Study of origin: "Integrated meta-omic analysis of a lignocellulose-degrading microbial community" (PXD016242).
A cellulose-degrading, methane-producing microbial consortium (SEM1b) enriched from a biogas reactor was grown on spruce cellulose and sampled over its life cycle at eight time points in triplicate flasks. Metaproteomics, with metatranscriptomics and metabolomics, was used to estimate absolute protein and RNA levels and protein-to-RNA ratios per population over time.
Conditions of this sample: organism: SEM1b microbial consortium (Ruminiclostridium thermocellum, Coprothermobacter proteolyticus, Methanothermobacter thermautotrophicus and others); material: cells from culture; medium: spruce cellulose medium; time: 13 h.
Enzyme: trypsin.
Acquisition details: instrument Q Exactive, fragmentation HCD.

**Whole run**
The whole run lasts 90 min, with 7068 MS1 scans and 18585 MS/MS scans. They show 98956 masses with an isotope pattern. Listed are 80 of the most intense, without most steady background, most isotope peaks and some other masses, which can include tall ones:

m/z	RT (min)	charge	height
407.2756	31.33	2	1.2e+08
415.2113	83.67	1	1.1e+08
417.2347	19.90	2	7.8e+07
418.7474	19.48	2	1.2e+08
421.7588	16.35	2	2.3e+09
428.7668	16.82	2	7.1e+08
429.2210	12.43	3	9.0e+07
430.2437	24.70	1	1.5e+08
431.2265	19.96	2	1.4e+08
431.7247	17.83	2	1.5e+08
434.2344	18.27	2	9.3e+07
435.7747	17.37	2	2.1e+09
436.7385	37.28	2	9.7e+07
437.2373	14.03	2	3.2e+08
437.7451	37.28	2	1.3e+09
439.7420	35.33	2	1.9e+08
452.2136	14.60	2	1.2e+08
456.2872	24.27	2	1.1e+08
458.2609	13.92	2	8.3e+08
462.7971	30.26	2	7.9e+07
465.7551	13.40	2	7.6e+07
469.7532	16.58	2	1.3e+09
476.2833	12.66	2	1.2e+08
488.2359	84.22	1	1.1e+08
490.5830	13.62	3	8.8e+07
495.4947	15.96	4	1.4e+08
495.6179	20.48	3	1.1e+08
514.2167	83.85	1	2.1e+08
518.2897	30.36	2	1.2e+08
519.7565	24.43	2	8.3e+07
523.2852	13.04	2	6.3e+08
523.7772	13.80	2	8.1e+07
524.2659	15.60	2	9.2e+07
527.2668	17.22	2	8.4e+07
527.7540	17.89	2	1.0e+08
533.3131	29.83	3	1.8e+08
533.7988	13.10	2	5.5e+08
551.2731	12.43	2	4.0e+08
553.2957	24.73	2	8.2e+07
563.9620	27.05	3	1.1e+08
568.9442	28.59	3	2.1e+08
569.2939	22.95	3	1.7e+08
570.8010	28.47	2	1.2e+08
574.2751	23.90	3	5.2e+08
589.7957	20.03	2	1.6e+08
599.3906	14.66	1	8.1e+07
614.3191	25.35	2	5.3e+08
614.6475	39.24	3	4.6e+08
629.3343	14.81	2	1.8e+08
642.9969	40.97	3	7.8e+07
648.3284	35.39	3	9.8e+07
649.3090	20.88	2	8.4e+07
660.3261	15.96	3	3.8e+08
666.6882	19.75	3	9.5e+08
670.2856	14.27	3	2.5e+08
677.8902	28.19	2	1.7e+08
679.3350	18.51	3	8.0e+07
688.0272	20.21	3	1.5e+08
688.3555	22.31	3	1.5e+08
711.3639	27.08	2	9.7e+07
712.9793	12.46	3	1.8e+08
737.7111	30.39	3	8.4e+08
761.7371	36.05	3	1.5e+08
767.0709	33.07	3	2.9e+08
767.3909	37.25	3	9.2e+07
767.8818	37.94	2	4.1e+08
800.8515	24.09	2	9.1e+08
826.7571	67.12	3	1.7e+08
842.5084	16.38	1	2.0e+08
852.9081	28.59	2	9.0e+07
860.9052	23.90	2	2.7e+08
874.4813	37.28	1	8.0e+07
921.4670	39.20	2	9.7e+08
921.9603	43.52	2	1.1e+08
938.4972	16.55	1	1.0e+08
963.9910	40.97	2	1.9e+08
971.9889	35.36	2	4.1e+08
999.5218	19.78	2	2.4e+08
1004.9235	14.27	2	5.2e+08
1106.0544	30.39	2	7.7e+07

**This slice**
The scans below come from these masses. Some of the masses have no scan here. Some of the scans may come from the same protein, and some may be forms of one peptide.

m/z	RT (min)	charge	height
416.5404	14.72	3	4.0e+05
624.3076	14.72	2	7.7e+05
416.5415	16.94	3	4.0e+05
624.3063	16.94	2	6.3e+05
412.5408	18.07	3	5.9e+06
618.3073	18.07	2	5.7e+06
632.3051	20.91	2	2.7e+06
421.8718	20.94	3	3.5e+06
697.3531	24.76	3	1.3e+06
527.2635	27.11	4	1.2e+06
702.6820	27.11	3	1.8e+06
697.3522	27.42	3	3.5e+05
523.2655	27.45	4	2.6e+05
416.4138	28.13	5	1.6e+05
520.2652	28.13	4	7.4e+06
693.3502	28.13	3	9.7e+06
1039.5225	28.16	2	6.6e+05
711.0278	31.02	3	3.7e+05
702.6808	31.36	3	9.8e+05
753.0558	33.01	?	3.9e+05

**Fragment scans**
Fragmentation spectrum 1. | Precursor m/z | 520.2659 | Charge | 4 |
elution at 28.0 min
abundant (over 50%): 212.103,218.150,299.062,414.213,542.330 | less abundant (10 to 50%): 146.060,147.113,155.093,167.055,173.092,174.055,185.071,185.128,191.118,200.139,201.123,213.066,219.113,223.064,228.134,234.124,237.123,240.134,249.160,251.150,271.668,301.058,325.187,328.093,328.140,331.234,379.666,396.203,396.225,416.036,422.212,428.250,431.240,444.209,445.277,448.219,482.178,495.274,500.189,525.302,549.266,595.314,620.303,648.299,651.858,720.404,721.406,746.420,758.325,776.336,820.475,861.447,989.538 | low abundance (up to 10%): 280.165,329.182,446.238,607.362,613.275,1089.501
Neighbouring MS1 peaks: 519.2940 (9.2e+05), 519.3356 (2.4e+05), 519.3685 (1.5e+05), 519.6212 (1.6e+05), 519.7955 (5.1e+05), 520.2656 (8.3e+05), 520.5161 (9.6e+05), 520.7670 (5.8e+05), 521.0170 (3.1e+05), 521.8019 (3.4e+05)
Sequence: YLHW(+3.99)GDLAEKDGFPNIAK
Chance of being right: 85%
Not ruled out: none in contention
From: Rubrerythrin (Cthe_1771, A3DGB3, Acetivibrio thermocellus)
Assigned peaks: 542.330 (y5) | 212.103 (internal PN) | 414.213 (b3) | 218.150 (y2) | 271.668 (y5++) | 147.113 (y1) | 325.187 (internal PNI) | 861.447 (y8) | 445.277 (y4) | 249.160 (a2) | 200.139 (y2-H2O) | 251.150 (internal LH) | 495.274 (y9++) | 758.325 (b6-H2O) | 776.336 (b6) | 331.234 (y3) | 595.314 (y11++) | 746.420 (y7) | 379.666 (b6-H2O++) | 396.225 (internal PNIA) | 500.189 (internal HW(+3.99)GD) | 228.134 (internal NI) | 201.123 (y2-NH3) | 396.203 (b3-H2O) | 448.219 (internal KDGF) | 328.140 (internal HW(+3.99)) | 444.209 (internal AEKD) | 185.128 (internal LA) | 651.858 (y12++) | 989.538 (y9) | 525.302 (y5-NH3) | 428.250 (y4-NH3) | 329.182 (internal AEK) | 1089.501 (b9)

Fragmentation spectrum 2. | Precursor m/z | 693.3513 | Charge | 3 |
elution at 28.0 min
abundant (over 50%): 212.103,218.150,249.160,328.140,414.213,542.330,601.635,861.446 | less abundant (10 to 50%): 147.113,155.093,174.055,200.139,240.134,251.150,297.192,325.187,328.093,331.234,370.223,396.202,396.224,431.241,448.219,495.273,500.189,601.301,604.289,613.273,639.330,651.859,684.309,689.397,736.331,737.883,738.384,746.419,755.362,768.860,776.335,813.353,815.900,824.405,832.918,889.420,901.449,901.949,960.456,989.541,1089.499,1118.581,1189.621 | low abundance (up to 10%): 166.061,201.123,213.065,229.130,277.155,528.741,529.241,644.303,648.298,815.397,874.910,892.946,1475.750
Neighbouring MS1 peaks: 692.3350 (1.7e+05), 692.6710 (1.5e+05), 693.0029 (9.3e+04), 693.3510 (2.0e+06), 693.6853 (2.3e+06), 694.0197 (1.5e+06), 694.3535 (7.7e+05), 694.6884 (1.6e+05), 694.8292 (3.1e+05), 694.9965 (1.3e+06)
The same neutral mass as scan 1, at another charge and at about the same time. The peaks in common include scan 1's y2, y3, y5, y7, y8, y9, y9++ and y12++.
Sequence: YLHW(+3.99)GDLAEKDGFPNIAK
Chance of being right: 90%
Not ruled out: none in contention
From: Rubrerythrin (Cthe_1771, A3DGB3, Acetivibrio thermocellus)
Assigned peaks: 542.330 (y5) | 861.446 (y8) | 414.213 (b3) | 212.103 (internal PN) | 218.150 (y2) | 249.160 (a2) | 601.635 (y16+++ M+1) | 328.140 (internal HW(+3.99)) | 746.419 (y7) | 601.301 (y16+++) | 147.113 (y1) | 325.187 (internal PNI) | 989.541 (y9) | 776.335 (b6) | 500.189 (internal HW(+3.99)GD) | 396.202 (b3-H2O) | 832.918 (y15++) | 960.456 (b8) | 251.150 (internal LH) | 901.949 (y16++ M+1) | 495.273 (y9++) | 1089.499 (b9) | 738.384 (y14++ M+1) | 737.883 (y14++) | 901.449 (y16++) | 889.420 (b7) | 1118.581 (y10) | 200.139 (y2-H2O) | 824.405 (y15-NH3++) | 448.219 (internal KDGF) | 396.224 (internal PNIA) | 604.289 (b4) | 331.234 (y3) | 651.859 (y12++) | 689.397 (y6) | 1189.621 (y11) | 768.860 (b13++) | 201.123 (y2-NH3) | 277.155 (b2)

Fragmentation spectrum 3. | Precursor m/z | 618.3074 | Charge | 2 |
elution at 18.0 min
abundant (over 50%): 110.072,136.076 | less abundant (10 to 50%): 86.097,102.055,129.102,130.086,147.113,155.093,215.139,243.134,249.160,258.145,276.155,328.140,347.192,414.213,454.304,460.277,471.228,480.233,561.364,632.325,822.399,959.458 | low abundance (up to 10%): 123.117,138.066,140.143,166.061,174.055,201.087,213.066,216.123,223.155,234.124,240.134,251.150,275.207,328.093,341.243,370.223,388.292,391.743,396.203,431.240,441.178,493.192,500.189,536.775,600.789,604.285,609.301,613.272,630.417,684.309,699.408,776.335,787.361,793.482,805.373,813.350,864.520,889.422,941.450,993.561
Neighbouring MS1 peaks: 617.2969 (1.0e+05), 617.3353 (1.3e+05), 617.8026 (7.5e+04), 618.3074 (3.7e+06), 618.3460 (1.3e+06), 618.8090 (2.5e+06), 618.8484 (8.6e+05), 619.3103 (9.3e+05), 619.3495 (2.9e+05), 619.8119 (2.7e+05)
Compared with scan 2, the neutral mass is about 842.43 Da lighter. Recurring here: that scan's b3, b4, b6, b7 and y1. Shifted by that mass, divided by the ion's charge: scan 2's y10 to 276.155 (y2 here), y11 to 347.192 (y3 here), y16++ to 480.233 (y8++ here).
Sequence: YLHW(+3.99)GDLAEK
Chance of being right: 90%
Not ruled out: none in contention
From: Rubrerythrin (Cthe_1771, A3DGB3, Acetivibrio thermocellus)
Assigned peaks: 110.072 (immonium H) | 136.076 (immonium Y) | 480.233 (y8++) | 147.113 (y1) | 86.097 (immonium L/I) | 129.102 (y1-H2O) | 822.399 (y7) | 249.160 (a2) | 130.086 (y1-NH3) | 632.325 (y6) | 414.213 (b3) | 258.145 (y2-H2O) | 328.140 (internal HW(+3.99)) | 276.155 (y2) | 102.055 (immonium E) | 460.277 (y4) | 959.458 (y8) | 347.192 (y3) | 471.228 (y8-H2O++) | 251.150 (internal LH) | 396.203 (b3-H2O) | 805.373 (y7-NH3) | 500.189 (internal HW(+3.99)GD) | 536.775 (y9++) | 776.335 (b6) | 201.087 (internal AE) | 604.285 (b4) | 941.450 (y8-H2O) | 609.301 (prec-H2O++) | 223.155 (internal LH-CO) | 889.422 (b7)

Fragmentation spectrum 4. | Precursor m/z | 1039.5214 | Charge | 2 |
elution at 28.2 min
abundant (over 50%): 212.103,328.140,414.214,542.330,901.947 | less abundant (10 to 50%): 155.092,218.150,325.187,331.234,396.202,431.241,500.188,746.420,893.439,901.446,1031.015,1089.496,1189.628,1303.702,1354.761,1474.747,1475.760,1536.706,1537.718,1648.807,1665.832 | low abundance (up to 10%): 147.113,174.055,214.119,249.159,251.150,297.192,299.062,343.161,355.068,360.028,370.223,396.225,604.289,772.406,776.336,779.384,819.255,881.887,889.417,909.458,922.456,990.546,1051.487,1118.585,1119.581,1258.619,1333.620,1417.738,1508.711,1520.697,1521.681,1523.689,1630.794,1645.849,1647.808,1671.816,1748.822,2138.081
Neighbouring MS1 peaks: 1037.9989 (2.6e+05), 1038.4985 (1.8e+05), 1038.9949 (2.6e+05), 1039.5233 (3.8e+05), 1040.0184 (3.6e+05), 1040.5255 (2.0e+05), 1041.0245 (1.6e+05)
Same neutral mass as scan 2, in a different charge state and at about the same time. Shared peaks include that scan's y1, y2, y3, y5, y7, y10, y11 and y16++.
Sequence: YLHW(+3.99)GDLAEKDGFPNIAK
Chance of being right: 90%
Not ruled out: none in contention
From: Rubrerythrin (Cthe_1771, A3DGB3, Acetivibrio thermocellus)
Assigned peaks: 414.214 (b3) | 542.330 (y5) | 328.140 (internal HW(+3.99)) | 212.103 (internal PN) | 325.187 (internal PNI) | 746.420 (y7) | 1475.760 (y14 M+1) | 1189.628 (y11) | 1031.015 (prec-NH3++) | 1474.747 (y14) | 500.188 (internal HW(+3.99)GD) | 901.446 (y16++) | 396.202 (b3-H2O) | 1537.718 (b13 M+1) | 218.150 (y2) | 1089.496 (b9) | 331.234 (y3) | 1536.706 (b13) | 776.336 (b6) | 1508.711 (a13) | 889.417 (b7) | 147.113 (y1) | 251.150 (internal LH) | 1119.581 (y10 M+1) | 249.159 (a2) | 1417.738 (y13) | 604.289 (b4) | 1647.808 (y15-NH3) | 1118.585 (y10) | 396.225 (internal PNIA)

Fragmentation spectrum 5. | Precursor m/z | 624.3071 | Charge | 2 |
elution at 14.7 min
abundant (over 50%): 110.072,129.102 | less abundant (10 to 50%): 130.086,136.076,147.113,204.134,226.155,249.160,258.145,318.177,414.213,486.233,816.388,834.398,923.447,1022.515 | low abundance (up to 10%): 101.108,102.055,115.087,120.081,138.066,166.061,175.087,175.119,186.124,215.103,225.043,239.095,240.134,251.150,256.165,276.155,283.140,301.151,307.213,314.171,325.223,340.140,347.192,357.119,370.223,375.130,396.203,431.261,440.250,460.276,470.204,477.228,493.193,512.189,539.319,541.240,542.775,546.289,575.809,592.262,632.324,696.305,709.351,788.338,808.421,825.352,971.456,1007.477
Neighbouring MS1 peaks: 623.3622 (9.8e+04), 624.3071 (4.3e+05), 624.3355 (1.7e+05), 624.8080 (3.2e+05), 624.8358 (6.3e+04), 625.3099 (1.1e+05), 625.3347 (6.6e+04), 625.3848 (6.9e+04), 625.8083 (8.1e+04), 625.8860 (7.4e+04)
Against scan 3, this peptide measures about 12.00 Da heavier. Shared peaks include that scan's b3, y1, y2, y3, y4 and y6. Shifted by that mass, divided by the ion's charge: scan 3's b6 to 788.338, y7 to 834.398, y8 to 971.456, y8++ to 486.233, y9++ to 542.775.
Sequence: YLHW(+15.99)GDLAEK
Chance of being right: 90%
Not ruled out: none in contention
From: Rubrerythrin (Cthe_1771, A3DGB3, Acetivibrio thermocellus)
Assigned peaks: 129.102 (y1-H2O) | 110.072 (immonium H) | 136.076 (immonium Y) | 147.113 (y1) | 414.213 (b3) | 486.233 (y8++) | 130.086 (y1-NH3) | 816.388 (y7-H2O) | 258.145 (y2-H2O) | 249.160 (a2) | 834.398 (y7) | 632.324 (y6) | 396.203 (b3-H2O) | 340.140 (internal HW(+15.99)) | 276.155 (y2) | 102.055 (immonium E) | 460.276 (y4) | 347.192 (y3) | 251.150 (internal LH) | 512.189 (internal HW(+15.99)GD) | 971.456 (y8) | 477.228 (y8-H2O++) | 788.338 (b6) | 314.171 (internal LAE) | 101.108 (immonium K) | 375.130 (internal W(+15.99)GD) | 542.775 (y9++)

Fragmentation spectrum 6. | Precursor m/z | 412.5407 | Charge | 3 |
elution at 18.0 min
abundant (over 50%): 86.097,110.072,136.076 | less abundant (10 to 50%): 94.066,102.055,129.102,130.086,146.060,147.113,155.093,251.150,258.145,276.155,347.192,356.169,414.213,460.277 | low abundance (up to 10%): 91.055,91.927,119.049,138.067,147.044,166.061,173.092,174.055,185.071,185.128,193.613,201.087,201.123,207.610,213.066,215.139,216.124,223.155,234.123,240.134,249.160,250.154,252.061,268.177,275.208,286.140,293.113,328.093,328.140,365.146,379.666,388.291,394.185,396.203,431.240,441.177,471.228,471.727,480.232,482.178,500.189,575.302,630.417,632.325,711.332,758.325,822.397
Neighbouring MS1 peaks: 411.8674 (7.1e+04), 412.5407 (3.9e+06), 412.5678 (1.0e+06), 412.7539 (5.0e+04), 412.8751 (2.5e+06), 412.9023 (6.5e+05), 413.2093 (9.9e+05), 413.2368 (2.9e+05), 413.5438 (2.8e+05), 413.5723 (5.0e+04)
Same neutral mass as scan 3, in a different charge state and at about the same time. The peaks in common include that scan's b3, y1, y2, y3, y4, y6, y7 and y8++.
Sequence: YLHW(+3.99)GDLAEK
Chance of being right: 90%
Not ruled out: none in contention
From: Rubrerythrin (Cthe_1771, A3DGB3, Acetivibrio thermocellus)
Assigned peaks: 136.076 (immonium Y) | 86.097 (immonium L/I) | 110.072 (immonium H) | 147.113 (y1) | 129.102 (y1-H2O) | 347.192 (y3) | 130.086 (y1-NH3) | 251.150 (internal LH) | 258.145 (y2-H2O) | 414.213 (b3) | 276.155 (y2) | 102.055 (immonium E) | 460.277 (y4) | 249.160 (a2) | 207.610 (b3++) | 396.203 (b3-H2O) | 201.087 (internal AE) | 632.325 (y6) | 223.155 (internal LH-CO) | 173.092 (internal AE-CO) | 480.232 (y8++) | 379.666 (b6-H2O++) | 286.140 (internal GDL) | 185.128 (internal LA) | 758.325 (b6-H2O) | 822.397 (y7) | 328.140 (internal HW(+3.99)) | 471.727 (b8-H2O++) | 575.302 (y5) | 471.228 (y8-H2O++) | 500.189 (internal HW(+3.99)GD)

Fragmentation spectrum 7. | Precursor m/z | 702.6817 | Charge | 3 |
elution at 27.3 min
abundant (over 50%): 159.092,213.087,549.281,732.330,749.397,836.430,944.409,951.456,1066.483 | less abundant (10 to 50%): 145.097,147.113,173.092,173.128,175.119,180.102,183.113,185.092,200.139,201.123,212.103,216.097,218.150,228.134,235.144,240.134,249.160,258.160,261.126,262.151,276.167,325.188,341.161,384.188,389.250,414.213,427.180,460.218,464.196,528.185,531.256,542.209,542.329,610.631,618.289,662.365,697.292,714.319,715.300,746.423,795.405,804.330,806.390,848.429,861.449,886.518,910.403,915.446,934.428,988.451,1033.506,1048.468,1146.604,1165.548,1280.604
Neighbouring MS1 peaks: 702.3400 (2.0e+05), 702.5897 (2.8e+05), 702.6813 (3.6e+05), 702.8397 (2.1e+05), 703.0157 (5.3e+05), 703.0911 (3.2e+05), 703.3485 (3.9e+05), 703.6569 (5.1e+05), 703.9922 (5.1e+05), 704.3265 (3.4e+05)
Against scan 1, the neutral mass is about 27.99 Da heavier. The peaks in common include scan 1's b3, y1, y2, y5, y7 and y8. Shifted by that mass: scan 1's b6 to 804.330.
Sequence: YLHW(+31.99)GDLAEKDGFPNIAK
Chance of being right: 85%
Not ruled out: none in contention
From: Rubrerythrin (Cthe_1771, A3DGB3, Acetivibrio thermocellus)
Assigned peaks: 159.092 (immonium W) | 542.329 (y5) | 249.160 (a2) | 861.449 (y8) | 218.150 (y2) | 147.113 (y1) | 414.213 (b3) | 201.123 (y2-NH3) | 746.423 (y7) | 528.185 (internal HW(+31.99)GD) | 915.446 (y16++) | 325.188 (internal PNI) | 610.631 (y16+++) | 200.139 (y2-H2O) | 804.330 (b6) | 988.451 (b8)

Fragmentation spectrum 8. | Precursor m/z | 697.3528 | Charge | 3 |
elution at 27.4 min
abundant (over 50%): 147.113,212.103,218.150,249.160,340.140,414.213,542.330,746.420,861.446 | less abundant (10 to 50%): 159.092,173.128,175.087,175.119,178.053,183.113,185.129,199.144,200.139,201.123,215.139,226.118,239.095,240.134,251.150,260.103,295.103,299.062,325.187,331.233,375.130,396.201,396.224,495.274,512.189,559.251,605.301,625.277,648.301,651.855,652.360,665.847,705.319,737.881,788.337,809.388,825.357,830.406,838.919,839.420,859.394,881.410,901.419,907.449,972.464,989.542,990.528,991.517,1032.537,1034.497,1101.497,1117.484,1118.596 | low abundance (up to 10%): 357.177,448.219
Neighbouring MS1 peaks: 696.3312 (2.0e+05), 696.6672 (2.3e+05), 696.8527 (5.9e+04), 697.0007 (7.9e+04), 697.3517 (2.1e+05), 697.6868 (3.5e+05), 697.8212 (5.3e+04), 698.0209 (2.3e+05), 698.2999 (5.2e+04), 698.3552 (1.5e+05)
Relative to scan 5, this peptide measures about 842.44 Da heavier. Shared peaks include scan 5's b3, b6 and y1. Shifted by that mass, divided by the ion's charge: that scan's y8++ to 907.449 (y16++ here).
Sequence: YLHW(+15.99)GDLAEKDGFPNIAK
Chance of being right: 90%
Not ruled out: none in contention
From: Rubrerythrin (Cthe_1771, A3DGB3, Acetivibrio thermocellus)
Assigned peaks: 542.330 (y5) | 414.213 (b3) | 212.103 (internal PN) | 861.446 (y8) | 218.150 (y2) | 147.113 (y1) | 249.160 (a2) | 746.420 (y7) | 340.140 (internal HW(+15.99)) | 605.301 (y16+++) | 325.187 (internal PNI) | 788.337 (b6) | 1101.497 (b9) | 512.189 (internal HW(+15.99)GD) | 907.449 (y16++) | 495.274 (y9++) | 396.201 (b3-H2O) | 251.150 (internal LH) | 901.419 (b7) | 159.092 (immonium W) | 972.464 (b8) | 375.130 (internal W(+15.99)GD) | 201.123 (y2-NH3) | 989.542 (y9) | 200.139 (y2-H2O) | 331.233 (y3) | 737.881 (y14++) | 830.406 (y15-NH3++) | 185.129 (internal LA) | 260.103 (internal W(+15.99)G) | 838.919 (y15++) | 652.360 (y12++ M+1) | 651.855 (y12++) | 396.224 (internal PNIA) | 357.177 (internal GDLA) | 448.219 (internal KDGF)

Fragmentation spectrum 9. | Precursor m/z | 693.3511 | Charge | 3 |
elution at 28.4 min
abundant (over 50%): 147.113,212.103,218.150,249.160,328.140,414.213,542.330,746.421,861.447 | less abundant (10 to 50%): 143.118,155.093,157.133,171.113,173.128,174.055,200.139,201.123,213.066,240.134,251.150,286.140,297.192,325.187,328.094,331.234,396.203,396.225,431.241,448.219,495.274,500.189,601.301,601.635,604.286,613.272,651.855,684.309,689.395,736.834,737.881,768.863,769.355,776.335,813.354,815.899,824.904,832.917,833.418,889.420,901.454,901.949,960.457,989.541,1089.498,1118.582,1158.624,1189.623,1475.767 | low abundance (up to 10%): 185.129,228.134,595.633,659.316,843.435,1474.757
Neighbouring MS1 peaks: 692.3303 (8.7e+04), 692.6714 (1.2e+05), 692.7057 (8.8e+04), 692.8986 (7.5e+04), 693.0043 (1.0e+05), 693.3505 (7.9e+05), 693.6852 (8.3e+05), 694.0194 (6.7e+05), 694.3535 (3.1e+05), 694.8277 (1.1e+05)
Same precursor as scan 2 and at about the same time. Shared peaks include that scan's y9++, y10, y11, y12++, y14++, y15++, y16++ and y16+++.
Sequence: YLHW(+3.99)GDLAEKDGFPNIAK
Chance of being right: 90%
Not ruled out: none in contention
From: Rubrerythrin (Cthe_1771, A3DGB3, Acetivibrio thermocellus)
Assigned peaks: 542.330 (y5) | 861.447 (y8) | 414.213 (b3) | 249.160 (a2) | 212.103 (internal PN) | 218.150 (y2) | 328.140 (internal HW(+3.99)) | 746.421 (y7) | 147.113 (y1) | 601.635 (y16+++ M+1) | 601.301 (y16+++) | 325.187 (internal PNI) | 989.541 (y9) | 901.949 (y16++ M+1) | 500.189 (internal HW(+3.99)GD) | 396.203 (b3-H2O) | 833.418 (y15++ M+1) | 960.457 (b8) | 1089.498 (b9) | 737.881 (y14++) | 832.917 (y15++) | 776.335 (b6) | 889.420 (b7) | 901.454 (y16++) | 651.855 (y12++) | 331.234 (y3) | 200.139 (y2-H2O) | 201.123 (y2-NH3) | 604.286 (b4) | 251.150 (internal LH) | 495.274 (y9++) | 396.225 (internal PNIA) | 689.395 (y6) | 768.863 (b13++) | 1118.582 (y10) | 157.133 (internal LA-CO) | 1189.623 (y11) | 1475.767 (y14 M+1) | 448.219 (internal KDGF) | 286.140 (internal GDL) | 185.129 (internal LA) | 1474.757 (y14) | 843.435 (y8-H2O) | 228.134 (internal NI)

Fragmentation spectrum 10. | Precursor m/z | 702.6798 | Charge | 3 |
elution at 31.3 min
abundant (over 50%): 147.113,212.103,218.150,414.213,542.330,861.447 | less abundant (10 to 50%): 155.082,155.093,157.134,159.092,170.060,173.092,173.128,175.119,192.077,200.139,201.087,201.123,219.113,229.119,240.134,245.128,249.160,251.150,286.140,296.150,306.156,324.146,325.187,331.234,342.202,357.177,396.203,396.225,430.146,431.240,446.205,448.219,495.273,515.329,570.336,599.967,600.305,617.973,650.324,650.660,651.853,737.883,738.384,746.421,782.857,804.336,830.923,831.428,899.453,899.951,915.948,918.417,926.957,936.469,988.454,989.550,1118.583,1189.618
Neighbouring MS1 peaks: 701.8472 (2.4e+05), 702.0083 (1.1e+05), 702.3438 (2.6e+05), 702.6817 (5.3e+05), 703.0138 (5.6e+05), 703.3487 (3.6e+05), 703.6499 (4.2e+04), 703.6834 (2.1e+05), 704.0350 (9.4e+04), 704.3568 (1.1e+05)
Sequence: not identified

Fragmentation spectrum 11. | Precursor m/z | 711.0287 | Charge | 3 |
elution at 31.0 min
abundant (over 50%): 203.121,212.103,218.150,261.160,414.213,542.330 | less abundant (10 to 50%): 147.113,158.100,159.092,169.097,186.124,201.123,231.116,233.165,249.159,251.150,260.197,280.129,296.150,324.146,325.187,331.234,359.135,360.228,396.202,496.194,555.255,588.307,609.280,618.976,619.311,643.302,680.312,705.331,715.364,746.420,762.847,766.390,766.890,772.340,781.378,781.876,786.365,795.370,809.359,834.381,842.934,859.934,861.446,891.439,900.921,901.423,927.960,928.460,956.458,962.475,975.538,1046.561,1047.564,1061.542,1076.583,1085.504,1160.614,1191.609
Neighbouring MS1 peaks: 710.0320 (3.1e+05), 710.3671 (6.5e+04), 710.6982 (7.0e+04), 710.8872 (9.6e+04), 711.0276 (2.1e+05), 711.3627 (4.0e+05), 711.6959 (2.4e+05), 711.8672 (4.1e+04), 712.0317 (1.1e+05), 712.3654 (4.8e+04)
Against scan 7, this peptide measures about 25.04 Da heavier. Recurring here: scan 7's b3, y1, y2, y5, y7 and y8. Shifted by that mass, divided by the ion's charge: scan 7's y16++ to 927.960, y16+++ to 618.976.
Sequence: YLHWGDLAEK(+57.02)DGFPNIAK
Chance of being right: 90%
Not ruled out: none in contention
From: Rubrerythrin (Cthe_1771, A3DGB3, Acetivibrio thermocellus)
Assigned peaks: 414.213 (b3) | 542.330 (y5) | 218.150 (y2) | 147.113 (y1) | 861.446 (y8) | 746.420 (y7) | 249.159 (a2) | 766.890 (y14++ M+1) | 325.187 (internal PNI) | 396.202 (b3-H2O) | 359.135 (internal WGD) | 618.976 (y16+++) | 766.390 (y14++) | 901.423 (b15++ M+1) | 1047.564 (y9 M+1) | 956.458 (b8) | 928.460 (y16++ M+1) | 496.194 (internal HWGD) | 331.234 (y3) | 159.092 (immonium W) | 900.921 (b15++) | 1046.561 (y9) | 927.960 (y16++) | 588.307 (y10++) | 795.370 (b13++) | 1085.504 (b9) | 201.123 (y2-NH3) | 786.365 (b13-H2O++) | 772.340 (b6)

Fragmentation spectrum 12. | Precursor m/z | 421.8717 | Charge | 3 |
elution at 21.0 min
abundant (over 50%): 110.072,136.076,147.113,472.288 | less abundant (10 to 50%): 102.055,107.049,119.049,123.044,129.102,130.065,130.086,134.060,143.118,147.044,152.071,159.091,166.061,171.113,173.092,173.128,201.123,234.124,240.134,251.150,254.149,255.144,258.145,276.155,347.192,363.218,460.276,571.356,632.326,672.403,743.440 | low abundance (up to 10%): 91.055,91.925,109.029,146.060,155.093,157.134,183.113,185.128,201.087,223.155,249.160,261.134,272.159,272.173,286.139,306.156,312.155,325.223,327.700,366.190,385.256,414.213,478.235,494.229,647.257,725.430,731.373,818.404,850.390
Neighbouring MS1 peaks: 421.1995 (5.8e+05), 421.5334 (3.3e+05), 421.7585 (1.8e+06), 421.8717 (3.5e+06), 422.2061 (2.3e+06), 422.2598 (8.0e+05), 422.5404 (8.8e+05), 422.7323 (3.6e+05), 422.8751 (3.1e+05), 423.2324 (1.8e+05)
Compared with scan 7, this peptide measures about 842.43 Da lighter. Shared peaks include scan 7's b3 and y1. Moved by the same mass, divided by the ion's charge: scan 7's y16++ to 494.229 (y8++ here).
Sequence: YLHW(+31.99)GDLAEK
Chance of being right: 90%
Not ruled out: none in contention
From: Rubrerythrin (Cthe_1771, A3DGB3, Acetivibrio thermocellus)
Assigned peaks: 136.076 (immonium Y) | 110.072 (immonium H) | 147.113 (y1) | 129.102 (y1-H2O) | 347.192 (y3) | 130.086 (y1-NH3) | 258.145 (y2-H2O) | 102.055 (immonium E) | 276.155 (y2) | 460.276 (y4) | 632.326 (y6) | 159.091 (immonium W) | 249.160 (a2) | 414.213 (b3) | 494.229 (y8++) | 286.139 (internal GDL) | 850.390 (y7)

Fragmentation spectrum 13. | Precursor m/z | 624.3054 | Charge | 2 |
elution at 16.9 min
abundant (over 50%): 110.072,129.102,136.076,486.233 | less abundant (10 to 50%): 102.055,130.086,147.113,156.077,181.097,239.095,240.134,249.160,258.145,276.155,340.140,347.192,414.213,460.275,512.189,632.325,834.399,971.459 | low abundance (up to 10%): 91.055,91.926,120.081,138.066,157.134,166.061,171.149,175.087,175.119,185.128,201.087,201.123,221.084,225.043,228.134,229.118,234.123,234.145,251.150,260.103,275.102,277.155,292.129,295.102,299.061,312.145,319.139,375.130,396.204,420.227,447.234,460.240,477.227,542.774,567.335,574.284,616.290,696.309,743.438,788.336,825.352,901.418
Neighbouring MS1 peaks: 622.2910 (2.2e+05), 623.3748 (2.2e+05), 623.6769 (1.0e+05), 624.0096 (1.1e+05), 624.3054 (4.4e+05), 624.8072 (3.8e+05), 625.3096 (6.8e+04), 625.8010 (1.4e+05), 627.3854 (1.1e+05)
Same precursor as scan 5, but 2 min later. The peaks in common include that scan's y2, y3, y4, y6, y7, y8, y8++ and y9++.
Sequence: YLHW(+15.99)GDLAEK
Chance of being right: 90%
Not ruled out: none in contention
From: Rubrerythrin (Cthe_1771, A3DGB3, Acetivibrio thermocellus)
Assigned peaks: 110.072 (immonium H) | 136.076 (immonium Y) | 486.233 (y8++) | 129.102 (y1-H2O) | 147.113 (y1) | 834.399 (y7) | 249.160 (a2) | 130.086 (y1-NH3) | 414.213 (b3) | 632.325 (y6) | 258.145 (y2-H2O) | 340.140 (internal HW(+15.99)) | 276.155 (y2) | 460.275 (y4) | 971.459 (y8) | 102.055 (immonium E) | 347.192 (y3) | 512.189 (internal HW(+15.99)GD) | 788.336 (b6) | 396.204 (b3-H2O) | 251.150 (internal LH) | 542.774 (y9++) | 375.130 (internal W(+15.99)GD) | 901.418 (b7) | 312.145 (internal HW(+15.99)-CO) | 477.227 (y8-H2O++) | 201.087 (internal AE) | 185.128 (internal LA) | 229.118 (internal DL) | 201.123 (internal DL-CO) | 277.155 (b2) | 616.290 (b4) | 157.134 (internal LA-CO) | 260.103 (internal W(+15.99)G)

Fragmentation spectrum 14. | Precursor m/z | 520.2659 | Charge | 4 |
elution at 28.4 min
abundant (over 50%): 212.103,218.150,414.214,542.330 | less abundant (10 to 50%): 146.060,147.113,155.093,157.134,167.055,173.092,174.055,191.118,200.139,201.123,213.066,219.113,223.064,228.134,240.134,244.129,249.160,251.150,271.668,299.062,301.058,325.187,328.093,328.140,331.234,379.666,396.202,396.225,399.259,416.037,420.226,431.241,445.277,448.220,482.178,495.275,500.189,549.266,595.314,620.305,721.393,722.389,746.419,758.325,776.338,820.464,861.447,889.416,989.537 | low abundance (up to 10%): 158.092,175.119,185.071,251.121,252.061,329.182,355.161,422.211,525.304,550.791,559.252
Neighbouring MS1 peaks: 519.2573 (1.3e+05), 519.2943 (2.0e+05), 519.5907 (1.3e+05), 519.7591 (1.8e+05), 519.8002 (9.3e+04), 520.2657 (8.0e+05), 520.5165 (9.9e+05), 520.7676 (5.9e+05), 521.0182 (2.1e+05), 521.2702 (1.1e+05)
Same precursor as scan 1 and at about the same time. Recurring here: scan 1's y4, y5, y5++, y7, y8, y9, y9++ and y11++.
Sequence: YLHW(+3.99)GDLAEKDGFPNIAK
Chance of being right: 85%
Not ruled out: none in contention
From: Rubrerythrin (Cthe_1771, A3DGB3, Acetivibrio thermocellus)
Assigned peaks: 542.330 (y5) | 212.103 (internal PN) | 218.150 (y2) | 414.214 (b3) | 147.113 (y1) | 271.668 (y5++) | 325.187 (internal PNI) | 861.447 (y8) | 445.277 (y4) | 200.139 (y2-H2O) | 249.160 (a2) | 331.234 (y3) | 758.325 (b6-H2O) | 251.150 (internal LH) | 776.338 (b6) | 595.314 (y11++) | 228.134 (internal NI) | 201.123 (y2-NH3) | 500.189 (internal HW(+3.99)GD) | 746.419 (y7) | 328.140 (internal HW(+3.99)) | 396.202 (b3-H2O) | 495.275 (y9++) | 396.225 (internal PNIA) | 448.220 (internal KDGF) | 244.129 (internal KD) | 989.537 (y9) | 379.666 (b6-H2O++) | 889.416 (b7) | 525.304 (y5-NH3) | 329.182 (internal AEK) | 550.791 (y10-H2O++)

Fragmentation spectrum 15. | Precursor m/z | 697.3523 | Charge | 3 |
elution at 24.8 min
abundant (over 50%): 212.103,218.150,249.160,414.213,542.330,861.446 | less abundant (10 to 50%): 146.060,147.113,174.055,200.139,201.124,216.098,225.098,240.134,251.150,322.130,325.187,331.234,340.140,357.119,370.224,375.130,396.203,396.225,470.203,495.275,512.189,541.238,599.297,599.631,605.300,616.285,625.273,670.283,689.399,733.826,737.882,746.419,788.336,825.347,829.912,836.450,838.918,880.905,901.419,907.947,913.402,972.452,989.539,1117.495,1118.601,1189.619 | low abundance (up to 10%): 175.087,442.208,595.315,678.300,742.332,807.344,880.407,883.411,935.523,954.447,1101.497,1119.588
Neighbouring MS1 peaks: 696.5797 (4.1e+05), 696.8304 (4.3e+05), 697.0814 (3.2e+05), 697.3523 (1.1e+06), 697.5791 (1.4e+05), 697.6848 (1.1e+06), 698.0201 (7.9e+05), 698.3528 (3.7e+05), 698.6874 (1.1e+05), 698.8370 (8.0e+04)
The same precursor as scan 8, but 3 min earlier. The peaks in common include that scan's y5, y7, y8, y9, y9++, y14++, y15++ and y16+++.
Sequence: YLHW(+15.99)GDLAEKDGFPNIAK
Chance of being right: 90%
Not ruled out: none in contention
From: Rubrerythrin (Cthe_1771, A3DGB3, Acetivibrio thermocellus)
Assigned peaks: 414.213 (b3) | 542.330 (y5) | 861.446 (y8) | 218.150 (y2) | 212.103 (internal PN) | 249.160 (a2) | 746.419 (y7) | 147.113 (y1) | 829.912 (y15-H2O++) | 605.300 (y16+++) | 340.140 (internal HW(+15.99)) | 325.187 (internal PNI) | 396.203 (b3-H2O) | 512.189 (internal HW(+15.99)GD) | 989.539 (y9) | 788.336 (b6) | 331.234 (y3) | 901.419 (b7) | 495.275 (y9++) | 838.918 (y15++) | 1189.619 (y11) | 251.150 (internal LH) | 737.882 (y14++) | 972.452 (b8) | 200.139 (y2-H2O) | 880.905 (b15++ M+1) | 201.124 (y2-NH3) | 396.225 (internal PNIA) | 375.130 (internal W(+15.99)GD) | 616.285 (b4) | 689.399 (y6) | 954.447 (b8-H2O) | 883.411 (b7-H2O) | 595.315 (y11++) | 880.407 (b15++) | 442.208 (b7-H2O++) | 1101.497 (b9)

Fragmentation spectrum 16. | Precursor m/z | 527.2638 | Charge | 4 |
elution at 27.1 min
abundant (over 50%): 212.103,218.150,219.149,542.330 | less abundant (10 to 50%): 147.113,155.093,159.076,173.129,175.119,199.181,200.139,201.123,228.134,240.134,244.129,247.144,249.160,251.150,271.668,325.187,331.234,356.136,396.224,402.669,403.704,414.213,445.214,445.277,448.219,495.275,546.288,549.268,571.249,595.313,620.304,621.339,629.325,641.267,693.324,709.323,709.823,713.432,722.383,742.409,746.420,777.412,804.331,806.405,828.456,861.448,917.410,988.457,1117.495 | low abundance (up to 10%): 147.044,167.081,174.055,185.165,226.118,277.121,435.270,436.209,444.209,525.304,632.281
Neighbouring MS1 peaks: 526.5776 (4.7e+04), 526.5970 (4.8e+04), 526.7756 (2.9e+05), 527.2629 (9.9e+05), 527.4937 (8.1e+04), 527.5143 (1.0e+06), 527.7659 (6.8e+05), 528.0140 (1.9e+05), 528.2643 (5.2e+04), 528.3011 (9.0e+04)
The same neutral mass as scan 7, at another charge and at about the same time. Shared peaks include scan 7's b3, b6, b8, y1, y2, y5, y7 and y8.
Sequence: YLHW(+31.99)GDLAEKDGFPNIAK
Chance of being right: 90%
Not ruled out: none in contention
From: Rubrerythrin (Cthe_1771, A3DGB3, Acetivibrio thermocellus)
Assigned peaks: 542.330 (y5) | 212.103 (internal PN) | 218.150 (y2) | 804.331 (b6) | 271.668 (y5++) | 147.113 (y1) | 414.213 (b3) | 325.187 (internal PNI) | 861.448 (y8) | 249.160 (a2) | 445.277 (y4) | 200.139 (y2-H2O) | 331.234 (y3) | 746.420 (y7) | 595.313 (y11++) | 251.150 (internal LH) | 402.669 (b6++) | 495.275 (y9++) | 917.410 (b7) | 201.123 (y2-NH3) | 228.134 (internal NI) | 356.136 (internal HW(+31.99)) | 396.224 (internal PNIA) | 448.219 (internal KDGF) | 988.457 (b8) | 1117.495 (b9) | 709.823 (b12++ M+1) | 709.323 (b12++) | 244.129 (internal KD) | 444.209 (internal AEKD) | 632.281 (b4) | 525.304 (y5-NH3)

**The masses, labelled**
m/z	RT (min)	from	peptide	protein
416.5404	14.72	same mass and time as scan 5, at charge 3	YLHW(+15.99)GDLAEK	Rubrerythrin (A3DGB3)
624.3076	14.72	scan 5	YLHW(+15.99)GDLAEK	Rubrerythrin (A3DGB3)
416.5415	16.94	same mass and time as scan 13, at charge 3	YLHW(+15.99)GDLAEK	Rubrerythrin (A3DGB3)
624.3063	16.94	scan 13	YLHW(+15.99)GDLAEK	Rubrerythrin (A3DGB3)
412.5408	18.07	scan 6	YLHW(+3.99)GDLAEK	Rubrerythrin (A3DGB3)
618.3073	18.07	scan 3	YLHW(+3.99)GDLAEK	Rubrerythrin (A3DGB3)
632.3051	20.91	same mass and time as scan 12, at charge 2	YLHW(+31.99)GDLAEK	Rubrerythrin (A3DGB3)
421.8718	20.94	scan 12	YLHW(+31.99)GDLAEK	Rubrerythrin (A3DGB3)
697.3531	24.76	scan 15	YLHW(+15.99)GDLAEKDGFPNIAK	Rubrerythrin (A3DGB3)
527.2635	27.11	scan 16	YLHW(+31.99)GDLAEKDGFPNIAK	Rubrerythrin (A3DGB3)
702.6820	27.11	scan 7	YLHW(+31.99)GDLAEKDGFPNIAK	Rubrerythrin (A3DGB3)
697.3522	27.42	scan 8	YLHW(+15.99)GDLAEKDGFPNIAK	Rubrerythrin (A3DGB3)
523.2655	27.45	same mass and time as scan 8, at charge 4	YLHW(+15.99)GDLAEKDGFPNIAK	Rubrerythrin (A3DGB3)
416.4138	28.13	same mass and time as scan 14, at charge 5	YLHW(+3.99)GDLAEKDGFPNIAK	Rubrerythrin (A3DGB3)
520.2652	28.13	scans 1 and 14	YLHW(+3.99)GDLAEKDGFPNIAK	Rubrerythrin (A3DGB3)
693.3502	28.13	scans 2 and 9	YLHW(+3.99)GDLAEKDGFPNIAK	Rubrerythrin (A3DGB3)
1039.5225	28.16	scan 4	YLHW(+3.99)GDLAEKDGFPNIAK	Rubrerythrin (A3DGB3)
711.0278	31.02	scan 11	YLHWGDLAEK(+57.02)DGFPNIAK	Rubrerythrin (A3DGB3)
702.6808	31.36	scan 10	no label	-
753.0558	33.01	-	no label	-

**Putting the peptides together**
- Scans 1, 2, 3, 4, 5, 6, 7, 8, 9, 11, 12, 13, 14, 15 and 16: 2 peptides of Rubrerythrin (Cthe_1771, A3DGB3, Acetivibrio thermocellus). These scans cover residues 26-43 of its 184 residues.